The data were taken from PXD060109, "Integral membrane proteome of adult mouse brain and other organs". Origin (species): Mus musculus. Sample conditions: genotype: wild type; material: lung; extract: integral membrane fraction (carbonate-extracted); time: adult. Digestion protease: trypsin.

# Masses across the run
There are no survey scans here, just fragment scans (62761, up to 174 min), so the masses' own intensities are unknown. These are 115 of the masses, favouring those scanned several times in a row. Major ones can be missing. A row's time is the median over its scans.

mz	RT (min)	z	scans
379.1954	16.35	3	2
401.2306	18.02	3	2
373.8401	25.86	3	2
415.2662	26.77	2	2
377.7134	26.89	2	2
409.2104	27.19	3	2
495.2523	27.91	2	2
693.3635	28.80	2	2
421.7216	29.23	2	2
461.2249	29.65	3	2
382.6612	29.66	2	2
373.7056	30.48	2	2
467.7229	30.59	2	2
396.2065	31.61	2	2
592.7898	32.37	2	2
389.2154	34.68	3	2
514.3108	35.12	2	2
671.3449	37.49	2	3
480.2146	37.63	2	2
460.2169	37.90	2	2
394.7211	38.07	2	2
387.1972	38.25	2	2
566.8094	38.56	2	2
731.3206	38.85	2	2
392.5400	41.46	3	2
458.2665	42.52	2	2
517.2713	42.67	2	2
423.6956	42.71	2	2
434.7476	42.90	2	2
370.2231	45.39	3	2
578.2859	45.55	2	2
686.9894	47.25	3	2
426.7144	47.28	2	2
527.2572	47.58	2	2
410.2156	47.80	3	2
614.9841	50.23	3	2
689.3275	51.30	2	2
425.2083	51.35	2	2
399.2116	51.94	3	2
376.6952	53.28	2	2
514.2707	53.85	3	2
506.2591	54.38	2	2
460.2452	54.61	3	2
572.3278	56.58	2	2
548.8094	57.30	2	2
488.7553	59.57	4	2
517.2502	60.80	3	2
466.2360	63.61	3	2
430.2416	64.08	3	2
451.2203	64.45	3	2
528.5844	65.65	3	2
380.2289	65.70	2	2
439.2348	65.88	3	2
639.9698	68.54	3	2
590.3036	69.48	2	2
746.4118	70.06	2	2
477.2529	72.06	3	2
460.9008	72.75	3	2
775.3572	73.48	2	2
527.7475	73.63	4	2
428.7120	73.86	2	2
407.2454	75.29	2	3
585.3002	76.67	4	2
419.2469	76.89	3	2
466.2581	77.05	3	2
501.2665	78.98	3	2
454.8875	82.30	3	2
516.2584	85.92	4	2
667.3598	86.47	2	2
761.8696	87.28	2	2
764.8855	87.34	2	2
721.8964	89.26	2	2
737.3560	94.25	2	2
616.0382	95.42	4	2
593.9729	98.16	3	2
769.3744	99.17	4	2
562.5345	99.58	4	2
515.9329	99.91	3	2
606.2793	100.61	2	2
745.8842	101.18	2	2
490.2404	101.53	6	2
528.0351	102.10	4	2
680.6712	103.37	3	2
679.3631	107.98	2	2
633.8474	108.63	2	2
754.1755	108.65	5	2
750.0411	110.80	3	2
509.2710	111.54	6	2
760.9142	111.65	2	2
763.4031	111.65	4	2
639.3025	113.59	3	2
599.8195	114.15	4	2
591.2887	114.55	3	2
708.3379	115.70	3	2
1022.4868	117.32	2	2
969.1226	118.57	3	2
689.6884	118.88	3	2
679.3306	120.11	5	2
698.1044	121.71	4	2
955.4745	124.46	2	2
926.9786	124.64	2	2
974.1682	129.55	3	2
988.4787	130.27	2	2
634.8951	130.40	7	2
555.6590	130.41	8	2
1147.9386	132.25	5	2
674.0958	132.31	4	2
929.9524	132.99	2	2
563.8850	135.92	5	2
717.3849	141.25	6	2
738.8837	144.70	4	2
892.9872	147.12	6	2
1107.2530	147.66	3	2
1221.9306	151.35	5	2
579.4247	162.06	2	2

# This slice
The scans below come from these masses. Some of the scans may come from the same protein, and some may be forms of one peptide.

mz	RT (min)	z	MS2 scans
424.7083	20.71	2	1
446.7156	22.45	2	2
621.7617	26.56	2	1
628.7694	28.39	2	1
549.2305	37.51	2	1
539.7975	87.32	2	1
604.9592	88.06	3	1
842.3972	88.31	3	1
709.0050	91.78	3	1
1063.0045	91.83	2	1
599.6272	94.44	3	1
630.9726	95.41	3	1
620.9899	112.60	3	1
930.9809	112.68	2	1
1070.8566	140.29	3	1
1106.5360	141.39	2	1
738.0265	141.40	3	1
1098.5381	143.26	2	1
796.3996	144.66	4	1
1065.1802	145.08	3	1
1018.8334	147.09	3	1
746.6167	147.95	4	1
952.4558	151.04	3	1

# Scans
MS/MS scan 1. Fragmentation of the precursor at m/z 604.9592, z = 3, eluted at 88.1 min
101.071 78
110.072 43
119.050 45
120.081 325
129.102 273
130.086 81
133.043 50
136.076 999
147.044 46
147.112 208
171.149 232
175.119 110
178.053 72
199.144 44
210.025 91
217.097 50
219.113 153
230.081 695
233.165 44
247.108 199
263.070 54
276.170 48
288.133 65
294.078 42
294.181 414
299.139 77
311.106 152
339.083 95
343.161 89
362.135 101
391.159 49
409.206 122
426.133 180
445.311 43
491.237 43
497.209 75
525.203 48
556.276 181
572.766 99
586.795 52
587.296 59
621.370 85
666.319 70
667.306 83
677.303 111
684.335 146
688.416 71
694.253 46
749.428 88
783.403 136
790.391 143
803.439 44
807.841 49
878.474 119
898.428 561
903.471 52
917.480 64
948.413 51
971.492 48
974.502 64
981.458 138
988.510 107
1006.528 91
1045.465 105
Peaks accounted for:
y1	175.119
y5	621.370
y6	749.428
y7	878.474
y8	1006.528
b2	247.108
b6	694.253
y8-H2O	988.510
a2	219.113
Imm-Q	101.071
Imm-F	120.081
Imm-C(cam)	133.043
Peptide call: VM(+15.99)ASEC(+57.02)IQEQSFVIR
Match probability: 99%
Probably mixed in: YM(+15.99)DVQFDFK (2+, m/z 604.77): y1 147.112, y2 294.181, b2 311.106, y3 409.206, b3 426.133, b4 525.203, y4 556.276, y5 684.335, y6 783.403, y7 898.428, y8 1045.465

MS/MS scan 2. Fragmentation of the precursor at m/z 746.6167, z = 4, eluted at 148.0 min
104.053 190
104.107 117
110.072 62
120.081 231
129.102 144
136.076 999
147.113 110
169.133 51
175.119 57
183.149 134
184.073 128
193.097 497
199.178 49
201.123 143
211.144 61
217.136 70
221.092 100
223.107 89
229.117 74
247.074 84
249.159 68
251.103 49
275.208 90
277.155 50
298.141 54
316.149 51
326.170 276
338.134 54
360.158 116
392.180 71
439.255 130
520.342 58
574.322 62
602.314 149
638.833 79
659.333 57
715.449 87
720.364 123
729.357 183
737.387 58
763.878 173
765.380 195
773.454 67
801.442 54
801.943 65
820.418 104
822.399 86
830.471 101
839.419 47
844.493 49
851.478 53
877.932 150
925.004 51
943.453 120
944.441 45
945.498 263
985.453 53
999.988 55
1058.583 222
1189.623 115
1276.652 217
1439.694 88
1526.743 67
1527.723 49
Peaks accounted for:
y1	147.113
y2	275.208
y6	715.449
y7	830.471
y8	945.498
y9	1058.583
y10	1189.623
y11	1276.652
y11^2+	638.833
y12^2+	720.364
y13	1526.743
y13^2+	763.878
y14^2+	820.418
y15^2+	877.932
y16^2+	943.453
y17^2+	999.988
b2	221.092
b6	659.333
b7	822.399
b8	985.453
y1-H2O	129.102
a2	193.097
internal PI-CO	183.149
internal LS	201.123
internal PI	211.144
internal SY-CO	223.107
internal ID	229.117
internal MD	247.074
internal LY-CO	249.159
internal SY	251.103
internal LY	277.155
internal DLS-H2O	298.141
internal DLS	316.149
internal PID	326.170
internal SYS	338.134
internal LMD	360.158
internal DLY	392.180
internal PIDL	439.255
internal PIDLY	602.314
internal PIDLYY	765.380
Imm-M	104.053
Imm-Y	136.076
Peptide call: GYPIDLYYLMDLSYSMLDDLNNVKK
Match probability: 99%

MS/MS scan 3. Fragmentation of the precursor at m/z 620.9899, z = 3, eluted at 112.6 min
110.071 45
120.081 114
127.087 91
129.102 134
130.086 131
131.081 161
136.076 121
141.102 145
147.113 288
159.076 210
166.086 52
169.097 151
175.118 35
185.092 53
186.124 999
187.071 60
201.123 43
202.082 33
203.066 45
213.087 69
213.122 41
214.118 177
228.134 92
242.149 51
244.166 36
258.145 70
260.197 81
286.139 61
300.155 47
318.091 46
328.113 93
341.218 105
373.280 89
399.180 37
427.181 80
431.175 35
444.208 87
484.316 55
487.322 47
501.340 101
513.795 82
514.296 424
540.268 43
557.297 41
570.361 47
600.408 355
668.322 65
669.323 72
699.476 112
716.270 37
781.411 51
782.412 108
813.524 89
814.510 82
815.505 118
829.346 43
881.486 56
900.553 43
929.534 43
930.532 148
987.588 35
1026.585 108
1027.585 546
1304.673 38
Peaks accounted for:
y1	147.113
y2	260.197
y3	373.280
y4	501.340
y5	600.408
y6	699.476
y7	813.524
y8	900.553
y9	987.588
y12	1304.673
b2	159.076
b3	258.145
b5	444.208
b6	557.297
y1-H2O	129.102
y1-NH3	130.086
y4-NH3	484.316
a2	131.081
internal AVG	228.134
internal VGE	286.139
internal GEL	300.155
internal SDD	318.091
internal VQL	341.218
internal LSDD	431.175
Peptide call: SAVGELSDDSSNVVQLIK
Match probability: 99%

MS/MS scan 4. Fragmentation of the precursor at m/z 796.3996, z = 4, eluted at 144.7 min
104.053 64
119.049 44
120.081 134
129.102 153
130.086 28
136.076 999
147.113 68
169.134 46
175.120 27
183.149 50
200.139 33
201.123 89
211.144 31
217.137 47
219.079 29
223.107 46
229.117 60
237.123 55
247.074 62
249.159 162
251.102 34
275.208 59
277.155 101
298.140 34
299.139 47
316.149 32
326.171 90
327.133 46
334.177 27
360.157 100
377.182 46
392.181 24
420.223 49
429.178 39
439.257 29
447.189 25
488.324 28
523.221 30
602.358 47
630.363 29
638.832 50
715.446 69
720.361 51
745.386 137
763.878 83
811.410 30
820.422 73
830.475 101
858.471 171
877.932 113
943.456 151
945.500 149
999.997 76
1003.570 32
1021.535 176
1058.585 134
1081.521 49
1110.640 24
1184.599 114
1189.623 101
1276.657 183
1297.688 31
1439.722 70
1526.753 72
Relative to scan 2, this peptide measures about 199.13 Da heavier. Shared peaks include scan 2's y11^2+, y12^2+, y13, y13^2+, y14^2+, y15^2+, y16^2+ and y17^2+. Moved by the same mass: that scan's b2 to 420.223 (b4 here), b6 to 858.471 (b8 here), b7 to 1021.535 (b9 here), b8 to 1184.599 (b10 here).
Peaks accounted for:
y1	147.113
y2	275.208
y5	602.358
y6	715.446
y7	830.475
y8	945.500
y9	1058.585
y10	1189.623
y11	1276.657
y11^2+	638.832
y12	1439.722
y12^2+	720.361
y13	1526.753
y13^2+	763.878
y14^2+	820.422
y15^2+	877.932
y16^2+	943.456
y17^2+	999.997
y18^2+	1081.521
b2	200.139
b4	420.223
b6	630.363
b7	745.386
b8	858.471
b9	1021.535
b10	1184.599
b11	1297.688
y1-H2O	129.102
y1-NH3	130.086
y14-H2O^2+	811.410
b3-H2O^2+	120.081
internal PI-CO	183.149
internal LS	201.123
internal PI	211.144
internal SM	219.079
internal SY-CO	223.107
internal ID	229.117
internal MD	247.074
internal LY-CO	249.159
internal SY	251.102
internal LY	277.155
internal DLS-H2O	298.140
internal YY-CO	299.139
internal DLS	316.149
internal PID	326.171
internal YY	327.133
internal LMD	360.157
internal DLY	392.181
internal PIDL	439.257
internal MDLS	447.189
internal YLMD	523.221
Imm-M	104.053
Imm-Y	136.076
Peptide call: AKGYPIDLYYLMDLSYSMLDDLNNVKK
Match probability: 99%

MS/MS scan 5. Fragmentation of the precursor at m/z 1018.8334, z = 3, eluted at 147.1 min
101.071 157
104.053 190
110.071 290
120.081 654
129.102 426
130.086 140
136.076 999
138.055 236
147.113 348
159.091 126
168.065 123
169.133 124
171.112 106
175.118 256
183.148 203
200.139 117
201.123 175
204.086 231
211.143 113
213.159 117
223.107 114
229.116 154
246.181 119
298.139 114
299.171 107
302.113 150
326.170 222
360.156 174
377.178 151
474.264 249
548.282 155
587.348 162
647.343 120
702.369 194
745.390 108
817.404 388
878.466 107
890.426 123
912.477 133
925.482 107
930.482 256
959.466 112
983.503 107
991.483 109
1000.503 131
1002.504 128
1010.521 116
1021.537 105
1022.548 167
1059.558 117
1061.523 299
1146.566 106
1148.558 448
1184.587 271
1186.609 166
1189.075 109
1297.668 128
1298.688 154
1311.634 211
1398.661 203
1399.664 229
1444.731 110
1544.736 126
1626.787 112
Relative to scan 4, this peptide measures about 128.09 Da lighter. The peaks in common include that scan's b2, b7, b9, b10, b11 and y1. Shifted by that mass: scan 4's y5 to 474.264 (y4 here), y6 to 587.348 (y5 here), y7 to 702.369 (y6 here), y8 to 817.404 (y7 here), y9 to 930.482 (y8 here).
Peaks accounted for:
y1	147.113
y2	246.181
y4	474.264
y5	587.348
y6	702.369
y7	817.404
y8	930.482
y9	1061.523
y10	1148.558
y11	1311.634
y12	1398.661
y14	1626.787
y23^2+	1399.664
b2	200.139
b7	745.390
b9	1021.537
b10	1184.587
b11	1297.668
y1-H2O	129.102
y1-NH3	130.086
y8-H2O	912.477
y19-H2O^2+	1146.566
b3-H2O^2+	120.081
internal PI-CO	183.148
internal LS	201.123
internal PI	211.143
internal ID	229.116
internal PID	326.170
internal LMD	360.156
Imm-M	104.053
Imm-Y	136.076
Peptide call: AKGYPIDLYYLMDLSYSMLDDLNNVK
Match probability: 99%

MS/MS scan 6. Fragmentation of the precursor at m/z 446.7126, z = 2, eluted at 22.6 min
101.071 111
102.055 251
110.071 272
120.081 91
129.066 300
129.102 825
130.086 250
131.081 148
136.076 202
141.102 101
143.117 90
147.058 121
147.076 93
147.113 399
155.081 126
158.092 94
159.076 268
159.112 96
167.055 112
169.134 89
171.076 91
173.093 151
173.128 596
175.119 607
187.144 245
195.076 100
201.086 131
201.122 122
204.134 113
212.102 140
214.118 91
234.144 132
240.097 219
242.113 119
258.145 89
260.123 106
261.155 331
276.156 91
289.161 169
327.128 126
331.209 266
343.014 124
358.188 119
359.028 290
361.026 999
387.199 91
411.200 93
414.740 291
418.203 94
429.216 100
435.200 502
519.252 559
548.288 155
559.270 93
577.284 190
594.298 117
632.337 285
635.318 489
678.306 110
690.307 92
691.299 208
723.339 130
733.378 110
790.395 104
Peaks accounted for:
y1	147.113
y2	204.134
y3	261.155
y4	435.200
y5	548.288
y6	635.318
y1-H2O	129.102
y1-NH3	130.086
b2-H2O	240.097
b3-H2O	327.128
a1	102.055
Imm-Q	101.071
Peptide call: EQSLC(+71.04)GGK
Match probability: 90%

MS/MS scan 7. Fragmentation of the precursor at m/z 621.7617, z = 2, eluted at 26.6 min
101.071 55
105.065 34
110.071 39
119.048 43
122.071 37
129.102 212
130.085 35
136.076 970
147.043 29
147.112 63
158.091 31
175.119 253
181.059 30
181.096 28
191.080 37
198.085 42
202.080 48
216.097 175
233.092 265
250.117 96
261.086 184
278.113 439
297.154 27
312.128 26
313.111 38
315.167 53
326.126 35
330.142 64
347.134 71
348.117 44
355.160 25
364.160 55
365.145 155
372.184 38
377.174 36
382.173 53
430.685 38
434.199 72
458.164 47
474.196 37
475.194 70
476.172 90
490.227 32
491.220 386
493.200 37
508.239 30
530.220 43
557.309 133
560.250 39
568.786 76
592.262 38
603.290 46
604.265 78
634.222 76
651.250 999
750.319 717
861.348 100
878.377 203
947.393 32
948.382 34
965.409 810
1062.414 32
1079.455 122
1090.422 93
Peaks accounted for:
y1	175.119
y3	377.174
y4	434.199
y5	491.220
y6	651.250
y6^2+	326.126
y7	750.319
y8	878.377
y9	965.409
y10	1079.455
b2	278.113
b3	365.145
b4	493.200
y1-NH3	158.091
y5-NH3	474.196
y6-NH3	634.222
y8-NH3	861.348
y8-H2O^2+	430.685
y9-H2O	947.393
y9-NH3	948.382
b2-NH3	261.086
b3-H2O	347.134
b3-NH3	348.117
b4-H2O	475.194
b4-NH3	476.172
a2	250.117
internal SQ-H2O	198.085
internal NS	202.080
internal SQ	216.097
internal SQV-H2O	297.154
internal NSQ-H2O	312.128
internal SQV	315.167
internal NSQ	330.142
Imm-Q	101.071
Imm-Y	136.076
Peptide call: YNSQVC(+57.02)GGSDR
Match probability: 99%

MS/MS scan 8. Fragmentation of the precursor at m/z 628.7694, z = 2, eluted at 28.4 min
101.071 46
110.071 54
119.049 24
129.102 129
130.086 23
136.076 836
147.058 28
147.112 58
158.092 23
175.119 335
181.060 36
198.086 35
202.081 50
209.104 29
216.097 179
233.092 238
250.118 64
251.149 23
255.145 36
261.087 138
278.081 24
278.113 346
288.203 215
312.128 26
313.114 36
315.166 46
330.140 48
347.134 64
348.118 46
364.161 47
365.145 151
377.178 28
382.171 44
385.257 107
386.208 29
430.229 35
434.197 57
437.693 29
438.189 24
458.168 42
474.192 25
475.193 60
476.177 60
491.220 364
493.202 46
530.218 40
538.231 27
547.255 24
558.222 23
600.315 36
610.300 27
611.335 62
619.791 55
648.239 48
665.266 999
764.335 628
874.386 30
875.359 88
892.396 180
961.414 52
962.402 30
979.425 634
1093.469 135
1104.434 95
Compared with scan 7, the neutral mass is about 14.02 Da heavier. Recurring here: that scan's b2, b3, b4, y1, y3, y4 and y5. Shifted by that mass: scan 7's y6 to 665.266, y7 to 764.335, y8 to 892.396, y9 to 979.425, y10 to 1093.469.
Peaks accounted for:
y1	175.119
y3	377.178
y4	434.197
y5	491.220
y6	665.266
y7	764.335
y8	892.396
y9	979.425
y10	1093.469
b2	278.113
b3	365.145
b4	493.202
y1-NH3	158.092
y5-NH3	474.192
y6-NH3	648.239
y8-H2O	874.386
y8-NH3	875.359
y8-H2O^2+	437.693
y8-NH3^2+	438.189
y9-H2O	961.414
y9-NH3	962.402
y10-H2O^2+	538.231
b2-NH3	261.087
b3-H2O	347.134
b3-NH3	348.118
b4-H2O	475.193
b4-NH3	476.177
a2	250.118
internal SQ-H2O	198.086
internal NS	202.081
internal SQ	216.097
internal NSQ-H2O	312.128
internal SQV	315.166
internal NSQ	330.140
Imm-Q	101.071
Imm-Y	136.076
Peptide call: YNSQVC(+71.04)GGSDR
Match probability: 90%

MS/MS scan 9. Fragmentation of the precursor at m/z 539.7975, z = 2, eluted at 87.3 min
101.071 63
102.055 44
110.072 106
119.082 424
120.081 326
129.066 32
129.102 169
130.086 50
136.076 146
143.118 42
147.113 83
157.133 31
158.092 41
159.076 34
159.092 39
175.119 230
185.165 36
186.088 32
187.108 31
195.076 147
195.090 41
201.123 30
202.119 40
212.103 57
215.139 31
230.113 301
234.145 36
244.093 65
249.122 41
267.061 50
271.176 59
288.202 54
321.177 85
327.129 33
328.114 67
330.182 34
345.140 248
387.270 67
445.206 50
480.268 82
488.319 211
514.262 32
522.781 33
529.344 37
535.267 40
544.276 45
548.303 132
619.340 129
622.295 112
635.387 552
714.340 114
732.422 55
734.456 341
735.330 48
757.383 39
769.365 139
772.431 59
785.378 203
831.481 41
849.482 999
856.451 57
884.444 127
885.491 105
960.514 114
Peaks accounted for:
y1	175.119
y2	288.202
y3	387.270
y4	488.319
y5	635.387
y6	734.456
y7	849.482
b2	230.113
b3	345.140
y1-NH3	158.092
y2-NH3	271.176
y8-NH3	960.514
y8-H2O^2+	480.268
b2-H2O	212.103
b3-H2O	327.129
b3-NH3	328.114
a2	202.119
internal TV	201.123
internal QD	244.093
internal FT	249.122
Imm-Q	101.071
Imm-F	120.081
Peptide call: TQDVFTVIR
Match probability: 99%

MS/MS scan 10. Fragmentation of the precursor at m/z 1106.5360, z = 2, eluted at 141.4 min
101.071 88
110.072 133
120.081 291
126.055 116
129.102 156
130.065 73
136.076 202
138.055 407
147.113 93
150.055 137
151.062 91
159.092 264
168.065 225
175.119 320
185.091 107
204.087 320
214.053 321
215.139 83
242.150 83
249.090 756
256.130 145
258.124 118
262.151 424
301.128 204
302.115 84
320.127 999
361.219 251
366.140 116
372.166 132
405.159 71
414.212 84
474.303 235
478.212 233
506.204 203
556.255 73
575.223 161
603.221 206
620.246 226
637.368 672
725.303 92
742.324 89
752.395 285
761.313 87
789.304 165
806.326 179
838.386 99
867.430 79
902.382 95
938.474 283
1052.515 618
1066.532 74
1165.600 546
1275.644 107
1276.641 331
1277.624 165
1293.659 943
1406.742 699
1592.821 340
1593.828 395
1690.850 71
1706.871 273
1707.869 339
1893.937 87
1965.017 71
Peaks accounted for:
y1	175.119
y2	262.151
y3	361.219
y4	474.303
y5	637.368
y6	752.395
y7	938.474
y8	1052.515
y9	1165.600
y10	1293.659
y11	1406.742
y12	1592.821
y13	1706.871
b2	249.090
b3	320.127
b4	506.204
b5	620.246
b6	806.326
y10-H2O	1275.644
y10-NH3	1276.641
b2-CH4SO	185.091
b3-CH4SO	256.130
b3-H2O	302.115
b5-CH4SO	556.255
b5-NH3	603.221
b6-NH3	789.304
b7-NH3	902.382
a4	478.212
internal IQ	242.150
internal AW	258.124
internal WN	301.128
internal AWN	372.166
internal M(+15.99)AW	405.159
internal NWI	414.212
Imm-Q	101.071
Imm-Y	136.076
Imm-W	159.092
y12 M+1	1593.828
y13 M+1	1707.869
Peptide call: TM(+15.99)AWNWIQLNWDYLVSR
Match probability: 99%

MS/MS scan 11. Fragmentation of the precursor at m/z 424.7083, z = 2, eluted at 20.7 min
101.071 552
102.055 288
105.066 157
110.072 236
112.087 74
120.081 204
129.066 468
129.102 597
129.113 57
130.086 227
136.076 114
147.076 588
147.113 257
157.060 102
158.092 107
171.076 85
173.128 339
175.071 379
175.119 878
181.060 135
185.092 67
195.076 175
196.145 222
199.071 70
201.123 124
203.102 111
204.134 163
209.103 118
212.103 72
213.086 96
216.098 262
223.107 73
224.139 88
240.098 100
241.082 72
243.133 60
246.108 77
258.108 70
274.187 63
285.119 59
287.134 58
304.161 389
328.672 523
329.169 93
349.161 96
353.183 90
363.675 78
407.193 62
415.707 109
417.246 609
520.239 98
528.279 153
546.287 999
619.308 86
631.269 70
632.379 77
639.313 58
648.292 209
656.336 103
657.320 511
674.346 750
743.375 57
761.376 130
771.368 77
Peaks accounted for:
y1	175.119
y2	304.161
y3	417.246
y4	546.287
y5	674.346
y6	761.376
b2	175.071
y1-NH3	158.092
y2-NH3	287.134
y4-H2O	528.279
y5-H2O	656.336
y5-NH3	657.320
y5-H2O^2+	328.672
y6-H2O	743.375
b2-H2O	157.060
b3-H2O	285.119
a2	147.076
precursor-H2O^2+	415.707
internal SQ	216.098
internal QE-H2O	240.098
internal EL	243.133
internal QE	258.108
Imm-Q	101.071
Imm-E	102.055
Imm-R-NH3	112.087
Imm-R	129.113
Peptide call: SSQELER
Match probability: 98%

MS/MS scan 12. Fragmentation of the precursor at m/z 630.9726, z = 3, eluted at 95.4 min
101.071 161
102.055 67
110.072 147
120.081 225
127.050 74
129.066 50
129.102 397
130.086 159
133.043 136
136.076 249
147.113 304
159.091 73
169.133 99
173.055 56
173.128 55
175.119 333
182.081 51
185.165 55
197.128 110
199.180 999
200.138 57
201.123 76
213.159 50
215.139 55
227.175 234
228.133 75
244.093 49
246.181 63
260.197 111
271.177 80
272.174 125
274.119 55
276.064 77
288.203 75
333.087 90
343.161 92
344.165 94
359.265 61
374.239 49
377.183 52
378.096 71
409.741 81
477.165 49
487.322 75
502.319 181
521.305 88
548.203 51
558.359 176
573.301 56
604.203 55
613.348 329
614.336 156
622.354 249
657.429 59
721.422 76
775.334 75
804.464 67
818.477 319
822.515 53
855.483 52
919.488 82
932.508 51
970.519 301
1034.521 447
Peaks accounted for:
y1	147.113
y2	246.181
y3	374.239
y4	521.305
y5	622.354
y6	721.422
y7	818.477
y7^2+	409.741
y8	932.508
b2	173.055
b3	333.087
b6	604.203
y1-H2O	129.102
y1-NH3	130.086
internal TFQ	377.183
internal PVTFQ	573.301
Imm-Q	101.071
Imm-F	120.081
Imm-C(cam)	133.043
Peptide call: GDC(+57.02)DGVQINNPVTFQVK
Match probability: 99%
Probably mixed in: LIDDM(+15.99)VAQVLK (2+, m/z 630.85): b2 227.175, y2 260.197, y3 359.265, y4 487.322, y5 558.359, y6 657.429, y7 804.464, y8 919.488, y9 1034.521

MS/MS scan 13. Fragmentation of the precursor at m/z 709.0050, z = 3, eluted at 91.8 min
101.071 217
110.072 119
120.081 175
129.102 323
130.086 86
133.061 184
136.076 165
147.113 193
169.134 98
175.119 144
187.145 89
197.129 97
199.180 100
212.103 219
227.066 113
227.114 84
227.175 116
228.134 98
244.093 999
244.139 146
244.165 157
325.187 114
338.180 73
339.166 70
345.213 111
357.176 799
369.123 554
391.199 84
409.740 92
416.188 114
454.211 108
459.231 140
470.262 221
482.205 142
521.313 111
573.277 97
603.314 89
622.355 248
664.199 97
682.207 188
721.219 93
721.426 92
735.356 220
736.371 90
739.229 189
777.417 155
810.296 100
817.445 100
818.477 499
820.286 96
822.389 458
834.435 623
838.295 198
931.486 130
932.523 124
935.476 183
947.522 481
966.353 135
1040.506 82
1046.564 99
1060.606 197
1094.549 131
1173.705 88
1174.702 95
Compared with scan 12, this peptide measures about 234.10 Da heavier. Recurring here: scan 12's y1, y4, y5, y6, y7, y7^2+ and y8. Moved by the same mass: that scan's b6 to 838.295 (b8 here).
Peaks accounted for:
y1	147.113
y4	521.313
y5	622.355
y6	721.426
y7	818.477
y7^2+	409.740
y8	932.523
y9	1046.564
b2	244.139
b4	416.188
b6	682.207
b7	739.229
b8	838.295
b9	966.353
y1-H2O	129.102
y1-NH3	130.086
b2-NH3	227.114
b6-H2O	664.199
b7-H2O	721.219
b8-H2O	820.286
Imm-Q	101.071
Imm-F	120.081
Peptide call: SRGDC(+47.98)DGVQINNPVTFQVK
Match probability: 85%
Close rivals: none of these 15%

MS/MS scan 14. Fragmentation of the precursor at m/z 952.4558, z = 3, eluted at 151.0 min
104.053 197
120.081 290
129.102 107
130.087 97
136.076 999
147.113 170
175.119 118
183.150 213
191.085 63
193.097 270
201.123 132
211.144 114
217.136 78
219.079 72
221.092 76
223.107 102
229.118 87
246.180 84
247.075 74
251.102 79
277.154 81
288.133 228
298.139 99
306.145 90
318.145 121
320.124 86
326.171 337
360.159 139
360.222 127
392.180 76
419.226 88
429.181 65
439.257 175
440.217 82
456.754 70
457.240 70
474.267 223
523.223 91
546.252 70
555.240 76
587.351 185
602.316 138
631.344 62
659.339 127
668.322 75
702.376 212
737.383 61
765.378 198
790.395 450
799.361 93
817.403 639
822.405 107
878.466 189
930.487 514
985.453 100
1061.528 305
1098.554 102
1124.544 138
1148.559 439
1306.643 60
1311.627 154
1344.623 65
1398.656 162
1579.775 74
Against scan 2, the neutral mass is about 128.09 Da lighter. The peaks in common include that scan's b2, b6, b7 and y1. Shifted by that mass: that scan's y6 to 587.351 (y5 here), y7 to 702.376 (y6 here), y8 to 817.403 (y7 here), y9 to 930.487 (y8 here), y10 to 1061.528 (y9 here).
Peaks accounted for:
y1	147.113
y2	246.180
y3	360.222
y4	474.267
y5	587.351
y6	702.376
y7	817.403
y8	930.487
y9	1061.528
y10	1148.559
y11	1311.627
y12	1398.656
b2	221.092
b3	318.145
b5	546.252
b6	659.339
b7	822.405
b9	1098.554
b11	1344.623
y1-H2O	129.102
y1-NH3	130.087
y4-NH3	457.240
a2	193.097
a6	631.344
internal PI-CO	183.150
internal SM-CO	191.085
internal LS	201.123
internal PI	211.144
internal SM	219.079
internal SY-CO	223.107
internal ID	229.118
internal MD	247.075
internal SY	251.102
internal LY	277.154
internal PID	326.171
internal LMD	360.159
internal DLY	392.180
internal PIDL	439.257
internal LYY	440.217
internal YLMD	523.223
internal DLYY	555.240
internal PIDLY	602.316
internal PIDLYY	765.378
Imm-M	104.053
Imm-Y	136.076
Peptide call: GYPIDLYYLMDLSYSMLDDLNNVK
Match probability: 99%

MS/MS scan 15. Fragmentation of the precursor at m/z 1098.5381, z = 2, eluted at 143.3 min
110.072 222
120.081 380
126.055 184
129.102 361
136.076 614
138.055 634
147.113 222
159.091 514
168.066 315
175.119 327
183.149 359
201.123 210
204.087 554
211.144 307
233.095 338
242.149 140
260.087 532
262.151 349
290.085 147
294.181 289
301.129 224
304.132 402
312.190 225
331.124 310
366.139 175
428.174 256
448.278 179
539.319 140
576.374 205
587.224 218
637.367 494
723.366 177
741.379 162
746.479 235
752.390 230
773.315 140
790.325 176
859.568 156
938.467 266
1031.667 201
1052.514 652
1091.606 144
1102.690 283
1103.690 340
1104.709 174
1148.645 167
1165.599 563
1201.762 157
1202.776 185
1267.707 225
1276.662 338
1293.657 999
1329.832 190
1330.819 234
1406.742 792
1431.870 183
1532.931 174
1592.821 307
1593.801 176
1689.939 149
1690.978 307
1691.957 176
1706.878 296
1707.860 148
Against scan 10, the neutral mass is about 16.00 Da lighter. Shared peaks include that scan's y6, y7, y8, y9, y10, y11, y12 and y13. Moved by the same mass: that scan's b2 to 233.095, b3 to 304.132.
Peaks accounted for:
y1	175.119
y2	262.151
y5	637.367
y6	752.390
y7	938.467
y8	1052.514
y9	1165.599
y10	1293.657
y11	1406.742
y12	1592.821
y13	1706.878
b2	233.095
b3	304.132
b5-NH3	587.224
b6-NH3	773.315
internal IQ	242.149
internal WN	301.129
Imm-Y	136.076
Imm-W	159.091
Peptide call: TMAWNWIQLNWDYLVSR
Match probability: 99%

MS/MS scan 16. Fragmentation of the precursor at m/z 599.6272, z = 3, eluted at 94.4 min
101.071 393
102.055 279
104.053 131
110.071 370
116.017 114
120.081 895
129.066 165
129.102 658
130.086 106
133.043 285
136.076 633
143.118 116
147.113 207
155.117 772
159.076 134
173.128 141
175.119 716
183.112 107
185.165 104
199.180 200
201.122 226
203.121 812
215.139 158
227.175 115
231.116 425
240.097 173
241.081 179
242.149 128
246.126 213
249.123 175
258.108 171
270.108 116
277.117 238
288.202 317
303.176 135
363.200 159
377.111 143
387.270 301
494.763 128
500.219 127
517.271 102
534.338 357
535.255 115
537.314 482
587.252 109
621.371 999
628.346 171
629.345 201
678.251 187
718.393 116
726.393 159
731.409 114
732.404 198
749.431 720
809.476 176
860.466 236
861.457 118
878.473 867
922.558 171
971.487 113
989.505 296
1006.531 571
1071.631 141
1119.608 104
Compared with scan 1, this peptide measures about 16.00 Da lighter. The peaks in common include scan 1's y1, y5, y6, y7 and y8. Shifted by that mass: that scan's b2 to 231.116, b6 to 678.251.
Peaks accounted for:
y1	175.119
y2	288.202
y3	387.270
y4	534.338
y5	621.371
y6	749.431
y7	878.473
y8	1006.531
y9	1119.608
b2	231.116
b6	678.251
y6-NH3	732.404
y7-H2O	860.466
y8-NH3	989.505
y8-H2O^2+	494.763
b5-H2O	500.219
a2	203.121
internal AS	159.076
internal QE-H2O	240.097
internal IQ	242.149
internal QE	258.108
internal SEC(+57.02)	377.111
Imm-Q	101.071
Imm-E	102.055
Imm-M	104.053
Imm-F	120.081
Imm-C(cam)	133.043
Peptide call: VMASEC(+57.02)IQEQSFVIR
Match probability: 99%

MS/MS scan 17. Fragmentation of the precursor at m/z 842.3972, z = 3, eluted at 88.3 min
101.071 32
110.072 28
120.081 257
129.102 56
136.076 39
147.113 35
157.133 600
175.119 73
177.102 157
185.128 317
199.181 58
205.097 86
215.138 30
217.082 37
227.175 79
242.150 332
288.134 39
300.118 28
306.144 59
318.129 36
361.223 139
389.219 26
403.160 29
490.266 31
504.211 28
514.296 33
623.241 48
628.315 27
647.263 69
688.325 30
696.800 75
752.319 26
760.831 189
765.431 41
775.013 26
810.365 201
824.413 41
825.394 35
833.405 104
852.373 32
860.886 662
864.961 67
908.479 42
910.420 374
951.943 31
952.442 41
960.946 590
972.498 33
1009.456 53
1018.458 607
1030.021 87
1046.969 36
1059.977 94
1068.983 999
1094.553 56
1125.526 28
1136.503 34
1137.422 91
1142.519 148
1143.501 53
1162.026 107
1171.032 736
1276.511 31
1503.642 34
Peaks accounted for:
y1	175.119
y4	623.241
y8	1137.422
y9^2+	647.263
y10^2+	696.800
y11^2+	760.831
y12^2+	810.365
y13^2+	860.886
y14^2+	910.420
y15^2+	960.946
y16^2+	1018.458
y17^2+	1068.983
y18^2+	1142.519
y19^2+	1171.032
b2	185.128
b3	242.150
b4	389.219
b5	490.266
y9-NH3	1276.511
y11-NH3^2+	752.319
y13-NH3^2+	852.373
y15-H2O^2+	951.943
y15-NH3^2+	952.442
y16-H2O^2+	1009.456
y17-H2O^2+	1059.977
y19-H2O^2+	1162.026
b7-H2O	688.325
a2	157.133
a4	361.223
internal GF-CO	177.102
internal GF	205.097
internal TD	217.082
internal GFT-H2O	288.134
internal TDT-H2O	300.118
internal GFT	306.144
internal TDT	318.129
Imm-Q	101.071
Imm-F	120.081
Peptide call: ALGFTDTVTVQVRPQC(+57.02)EC(+57.02)QC(+57.02)R
Match probability: 99%

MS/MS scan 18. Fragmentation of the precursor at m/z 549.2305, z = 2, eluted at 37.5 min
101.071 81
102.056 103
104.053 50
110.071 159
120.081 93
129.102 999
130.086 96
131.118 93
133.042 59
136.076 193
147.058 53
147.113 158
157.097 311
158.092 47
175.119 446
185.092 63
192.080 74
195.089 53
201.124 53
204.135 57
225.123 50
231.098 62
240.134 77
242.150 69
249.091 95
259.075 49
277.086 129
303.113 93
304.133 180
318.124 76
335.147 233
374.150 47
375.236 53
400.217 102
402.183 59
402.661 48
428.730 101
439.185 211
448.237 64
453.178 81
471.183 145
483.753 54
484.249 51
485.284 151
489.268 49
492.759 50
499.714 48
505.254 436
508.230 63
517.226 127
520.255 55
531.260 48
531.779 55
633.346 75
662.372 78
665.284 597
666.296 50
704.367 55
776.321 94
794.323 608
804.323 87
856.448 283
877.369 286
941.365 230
Peaks accounted for:
y1	175.119
y2	335.147
y3	448.237
y4	505.254
y5	665.284
y6	794.323
y7	941.365
y7^2+	471.183
b2	157.097
b3	304.133
y1-NH3	158.092
y2-NH3	318.124
y6-H2O	776.321
y7-CH4SO	877.369
y7-CH4SO^2+	439.185
b3-CH4SO	240.134
a2	129.102
internal M(+15.99)E-CO	249.091
internal M(+15.99)E-H2O	259.075
internal M(+15.99)E	277.086
Imm-E	102.056
Imm-M	104.053
Imm-C(cam)	133.042
Peptide call: GVM(+15.99)EC(+57.02)GIC(+57.02)R
Match probability: 99%

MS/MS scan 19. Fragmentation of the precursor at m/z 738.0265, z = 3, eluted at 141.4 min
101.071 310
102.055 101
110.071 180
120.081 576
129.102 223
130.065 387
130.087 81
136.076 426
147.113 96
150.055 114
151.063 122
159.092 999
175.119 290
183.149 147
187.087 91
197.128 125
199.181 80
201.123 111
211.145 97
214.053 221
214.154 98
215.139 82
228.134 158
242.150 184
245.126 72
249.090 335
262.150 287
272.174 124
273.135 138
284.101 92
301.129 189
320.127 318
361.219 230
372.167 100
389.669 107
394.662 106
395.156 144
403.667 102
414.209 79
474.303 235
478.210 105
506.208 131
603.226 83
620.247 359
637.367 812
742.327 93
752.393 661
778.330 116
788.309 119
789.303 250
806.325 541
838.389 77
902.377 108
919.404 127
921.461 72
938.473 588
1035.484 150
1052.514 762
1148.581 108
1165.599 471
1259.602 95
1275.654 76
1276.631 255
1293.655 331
Same neutral mass as scan 10, in a different charge state and at about the same time. The peaks in common include that scan's y3, y4, y5, y6, y7, y8, y9 and y10.
Peaks accounted for:
y1	175.119
y2	262.150
y3	361.219
y4	474.303
y5	637.367
y6	752.393
y7	938.473
y8	1052.514
y9	1165.599
y10	1293.655
b2	249.090
b3	320.127
b4	506.208
b5	620.247
b6	806.325
b7	919.404
y2-NH3	245.126
y8-NH3	1035.484
y9-NH3	1148.581
y10-H2O	1275.654
y10-NH3	1276.631
b5-NH3	603.226
b6-CH4SO	742.327
b6-NH3	789.303
a4	478.210
a6	778.330
internal IQ-CO	214.154
internal LN	228.134
internal IQ	242.150
internal WN-CO	273.135
internal WN	301.129
internal AWN	372.167
Imm-Q	101.071
Imm-Y	136.076
Imm-W	159.092
Peptide call: TM(+15.99)AWNWIQLNWDYLVSR
Match probability: 99%

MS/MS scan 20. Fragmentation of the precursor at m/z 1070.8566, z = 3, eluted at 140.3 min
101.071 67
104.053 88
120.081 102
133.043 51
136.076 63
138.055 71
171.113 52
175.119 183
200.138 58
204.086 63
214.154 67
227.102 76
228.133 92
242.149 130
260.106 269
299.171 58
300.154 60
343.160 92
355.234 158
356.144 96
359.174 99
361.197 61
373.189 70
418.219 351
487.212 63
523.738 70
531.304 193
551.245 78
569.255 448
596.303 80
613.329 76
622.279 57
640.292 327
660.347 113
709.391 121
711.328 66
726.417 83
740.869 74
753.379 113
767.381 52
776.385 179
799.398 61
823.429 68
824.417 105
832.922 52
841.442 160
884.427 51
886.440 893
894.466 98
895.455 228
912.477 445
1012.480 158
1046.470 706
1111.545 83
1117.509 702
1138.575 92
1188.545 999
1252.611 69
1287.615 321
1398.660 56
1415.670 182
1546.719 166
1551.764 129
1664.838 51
Peaks accounted for:
y1	175.119
y2	361.197
y3	418.219
y4	531.304
y5	660.347
y7	886.440
y8	1046.470
y8^2+	523.738
y9	1117.509
y10	1188.545
y11	1287.615
y12	1415.670
y13	1546.719
b2	242.149
b3	355.234
b6	613.329
b7	726.417
b8	841.442
b9	912.477
b11	1138.575
b13	1252.611
b16	1551.764
b17	1664.838
b6-NH3	596.303
b7-NH3	709.391
b8-H2O	823.429
b8-NH3	824.417
b9-H2O	894.466
b9-NH3	895.455
a1	101.071
a2	214.154
internal GL	171.113
internal NL-CO	200.138
internal PE	227.102
internal NL	228.133
internal MQ	260.106
internal QVA	299.171
internal LDA	300.154
internal NLD	343.160
internal PEE	356.144
internal MQV	359.174
internal IMQ	373.189
internal PEGGLD	569.255
Imm-M	104.053
Imm-C(cam)	133.043
Peptide call: QLISGNLDAPEGGLDAIMQVAAC(+57.02)PEEIGWR
Match probability: 99%

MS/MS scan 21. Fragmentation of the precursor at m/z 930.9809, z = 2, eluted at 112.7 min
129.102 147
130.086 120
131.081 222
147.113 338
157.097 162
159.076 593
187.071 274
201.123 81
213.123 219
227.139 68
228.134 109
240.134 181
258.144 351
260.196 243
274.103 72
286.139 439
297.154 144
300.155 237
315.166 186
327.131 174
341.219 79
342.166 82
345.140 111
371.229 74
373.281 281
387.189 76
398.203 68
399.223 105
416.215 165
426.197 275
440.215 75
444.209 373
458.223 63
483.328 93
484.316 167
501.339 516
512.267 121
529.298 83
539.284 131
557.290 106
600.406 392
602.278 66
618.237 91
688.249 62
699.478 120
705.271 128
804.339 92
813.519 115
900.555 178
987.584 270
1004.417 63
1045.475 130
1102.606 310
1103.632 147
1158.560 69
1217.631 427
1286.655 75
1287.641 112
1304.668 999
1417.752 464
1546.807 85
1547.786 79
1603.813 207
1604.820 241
The same neutral mass as scan 3, at another charge and at about the same time. The peaks in common include that scan's y3, y4, y5, y6, y7, y8, y9 and y12.
Peaks accounted for:
y1	147.113
y2	260.196
y3	373.281
y4	501.339
y5	600.406
y6	699.478
y7	813.519
y8	900.555
y9	987.584
y10	1102.606
y11	1217.631
y12	1304.668
y13	1417.752
y14	1546.807
y15	1603.813
b2	159.076
b3	258.144
b4	315.166
b5	444.209
b6	557.290
y1-H2O	129.102
y1-NH3	130.086
y4-H2O	483.328
y4-NH3	484.316
y12-H2O	1286.655
y12-NH3	1287.641
b3-H2O	240.134
b4-H2O	297.154
b5-H2O	426.197
b6-H2O	539.284
a2	131.081
a5	416.215
a6	529.298
internal VG	157.097
internal GE	187.071
internal LS	201.123
internal VQ	228.134
internal VGE	286.139
internal GEL	300.155
internal VQL	341.219
internal GELS	387.189
internal VGEL	399.223
y15 M+1	1604.820
Peptide call: SAVGELSDDSSNVVQLIK
Match probability: 99%

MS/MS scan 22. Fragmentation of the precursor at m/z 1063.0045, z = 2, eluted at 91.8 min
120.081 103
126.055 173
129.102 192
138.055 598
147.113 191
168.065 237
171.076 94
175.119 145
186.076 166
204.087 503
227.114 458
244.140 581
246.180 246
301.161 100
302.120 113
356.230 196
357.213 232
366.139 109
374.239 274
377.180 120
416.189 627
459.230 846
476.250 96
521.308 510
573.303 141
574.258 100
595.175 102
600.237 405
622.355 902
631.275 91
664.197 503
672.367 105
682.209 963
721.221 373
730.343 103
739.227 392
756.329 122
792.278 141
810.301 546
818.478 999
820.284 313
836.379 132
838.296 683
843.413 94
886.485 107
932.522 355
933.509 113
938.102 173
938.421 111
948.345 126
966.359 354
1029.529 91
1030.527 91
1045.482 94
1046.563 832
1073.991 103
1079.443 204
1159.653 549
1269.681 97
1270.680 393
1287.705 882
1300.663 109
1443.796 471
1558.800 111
The same neutral mass as scan 13, in a different charge state and at about the same time. The peaks in common include that scan's b8, b9, y1, y4, y5, y7, y8 and y9.
Peaks accounted for:
y1	147.113
y2	246.180
y3	374.239
y4	521.308
y5	622.355
y7	818.478
y8	932.522
y9	1046.563
y10	1159.653
y11	1287.705
y13	1443.796
b2	244.140
b3	301.161
b4	416.189
b6	682.209
b7	739.227
b8	838.296
b9	966.359
b10	1079.443
y1-H2O	129.102
y3-H2O	356.230
y3-NH3	357.213
y9-NH3	1029.529
y11-NH3	1270.680
b2-NH3	227.114
b6-H2O	664.197
b7-H2O	721.221
b8-H2O	820.284
b9-H2O	948.345
a8	810.301
internal TFQ	377.180
internal VTFQ	476.250
internal PVTFQ	573.303
internal PVTFQV	672.367
Imm-F	120.081
y9-NH3 M+1	1030.527
Peptide call: SRGDC(+47.98)DGVQINNPVTFQVK
Match probability: 90%

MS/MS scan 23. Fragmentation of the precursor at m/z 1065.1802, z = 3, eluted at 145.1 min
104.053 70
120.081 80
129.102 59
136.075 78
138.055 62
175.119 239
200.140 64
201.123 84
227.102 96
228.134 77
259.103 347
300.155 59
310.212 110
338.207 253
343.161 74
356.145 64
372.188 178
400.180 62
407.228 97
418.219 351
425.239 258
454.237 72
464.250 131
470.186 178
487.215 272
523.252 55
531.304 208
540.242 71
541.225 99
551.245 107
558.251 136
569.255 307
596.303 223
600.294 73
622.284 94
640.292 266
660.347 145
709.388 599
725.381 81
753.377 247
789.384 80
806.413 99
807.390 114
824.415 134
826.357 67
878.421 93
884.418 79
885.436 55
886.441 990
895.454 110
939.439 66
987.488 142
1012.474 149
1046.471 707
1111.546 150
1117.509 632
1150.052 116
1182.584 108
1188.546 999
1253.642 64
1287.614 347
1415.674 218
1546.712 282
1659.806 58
Compared with scan 20, this peptide measures about 17.03 Da lighter. The peaks in common include scan 20's y5, y7, y8, y9, y10, y11, y12 and y13. Moved by the same mass: scan 20's b3 to 338.207, b6 to 596.303, b7 to 709.388, b8 to 824.415, b9 to 895.454.
Peaks accounted for:
y1	175.119
y3	418.219
y4	531.304
y5	660.347
y6	789.384
y7	886.441
y8	1046.471
y9	1117.509
y10	1188.546
y11	1287.614
y12	1415.674
y13	1546.712
y14	1659.806
y21^2+	1150.052
b3	338.207
b4	425.239
b6	596.303
b7	709.388
b8	824.415
b9	895.454
b4-H2O	407.228
b5-H2O	464.250
b8-NH3	807.390
b9-NH3	878.421
a3	310.212
internal NL-CO	200.140
internal IS	201.123
internal PE	227.102
internal NL	228.134
internal SGN	259.103
internal LDA	300.155
internal NLD	343.161
internal PEE	356.145
internal ISGN	372.188
internal GNLD	400.180
internal PEGGLD	569.255
Imm-M	104.053
Peptide call: (-17.03)-QLISGNLDAPEGGLDAIMQVAAC(+57.02)PEEIGWR
Match probability: 99%

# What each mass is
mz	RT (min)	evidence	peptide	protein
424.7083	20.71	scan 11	SSQELER	Itgb2
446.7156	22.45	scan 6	EQSLC(+71.04)GGK	Itgb2
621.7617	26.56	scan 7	YNSQVC(+57.02)GGSDR	Itgb2
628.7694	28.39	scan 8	YNSQVC(+71.04)GGSDR	Itgb2
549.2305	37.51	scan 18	GVM(+15.99)EC(+57.02)GIC(+57.02)R	Itgb2
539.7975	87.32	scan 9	TQDVFTVIR	Enpep
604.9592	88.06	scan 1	VM(+15.99)ASEC(+57.02)IQEQSFVIR	Itgb2
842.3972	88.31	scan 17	ALGFTDTVTVQVRPQC(+57.02)EC(+57.02)QC(+57.02)R	Itgb2
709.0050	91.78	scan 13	SRGDC(+47.98)DGVQINNPVTFQVK	Itgb2
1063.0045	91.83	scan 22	SRGDC(+47.98)DGVQINNPVTFQVK	Itgb2
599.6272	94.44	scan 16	VMASEC(+57.02)IQEQSFVIR	Itgb2
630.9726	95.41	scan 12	GDC(+57.02)DGVQINNPVTFQVK	Itgb2
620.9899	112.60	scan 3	SAVGELSDDSSNVVQLIK	Itgb2
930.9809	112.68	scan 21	SAVGELSDDSSNVVQLIK	Itgb2
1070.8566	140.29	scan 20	QLISGNLDAPEGGLDAIMQVAAC(+57.02)PEEIGWR	Itgb2
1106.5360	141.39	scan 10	TM(+15.99)AWNWIQLNWDYLVSR	Enpep
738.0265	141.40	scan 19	TM(+15.99)AWNWIQLNWDYLVSR	Enpep
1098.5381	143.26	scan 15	TMAWNWIQLNWDYLVSR	Enpep
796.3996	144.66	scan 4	AKGYPIDLYYLMDLSYSMLDDLNNVKK	Itgb2
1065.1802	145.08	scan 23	(-17.03)-QLISGNLDAPEGGLDAIMQVAAC(+57.02)PEEIGWR	Itgb2
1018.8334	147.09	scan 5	AKGYPIDLYYLMDLSYSMLDDLNNVK	Itgb2
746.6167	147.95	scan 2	GYPIDLYYLMDLSYSMLDDLNNVKK	Itgb2
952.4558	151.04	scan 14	GYPIDLYYLMDLSYSMLDDLNNVK	Itgb2

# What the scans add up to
- Scans 1, 2, 3, 4, 5, 6, 7, 8, 11, 12, 13, 14, 16, 17, 18, 20, 21, 22 and 23: 14 peptides of Integrin beta-2 (Itgb2, P11835). These scans cover residues 123-149, 225-254, 341-358, 397-451, 456-472, 490-496 and 545-555 of its 771 residues.
- Scans 9, 10, 15 and 19: 2 peptides of Glutamyl aminopeptidase (Enpep, P16406). These scans cover residues 838-846 and 856-872 of its 945 residues.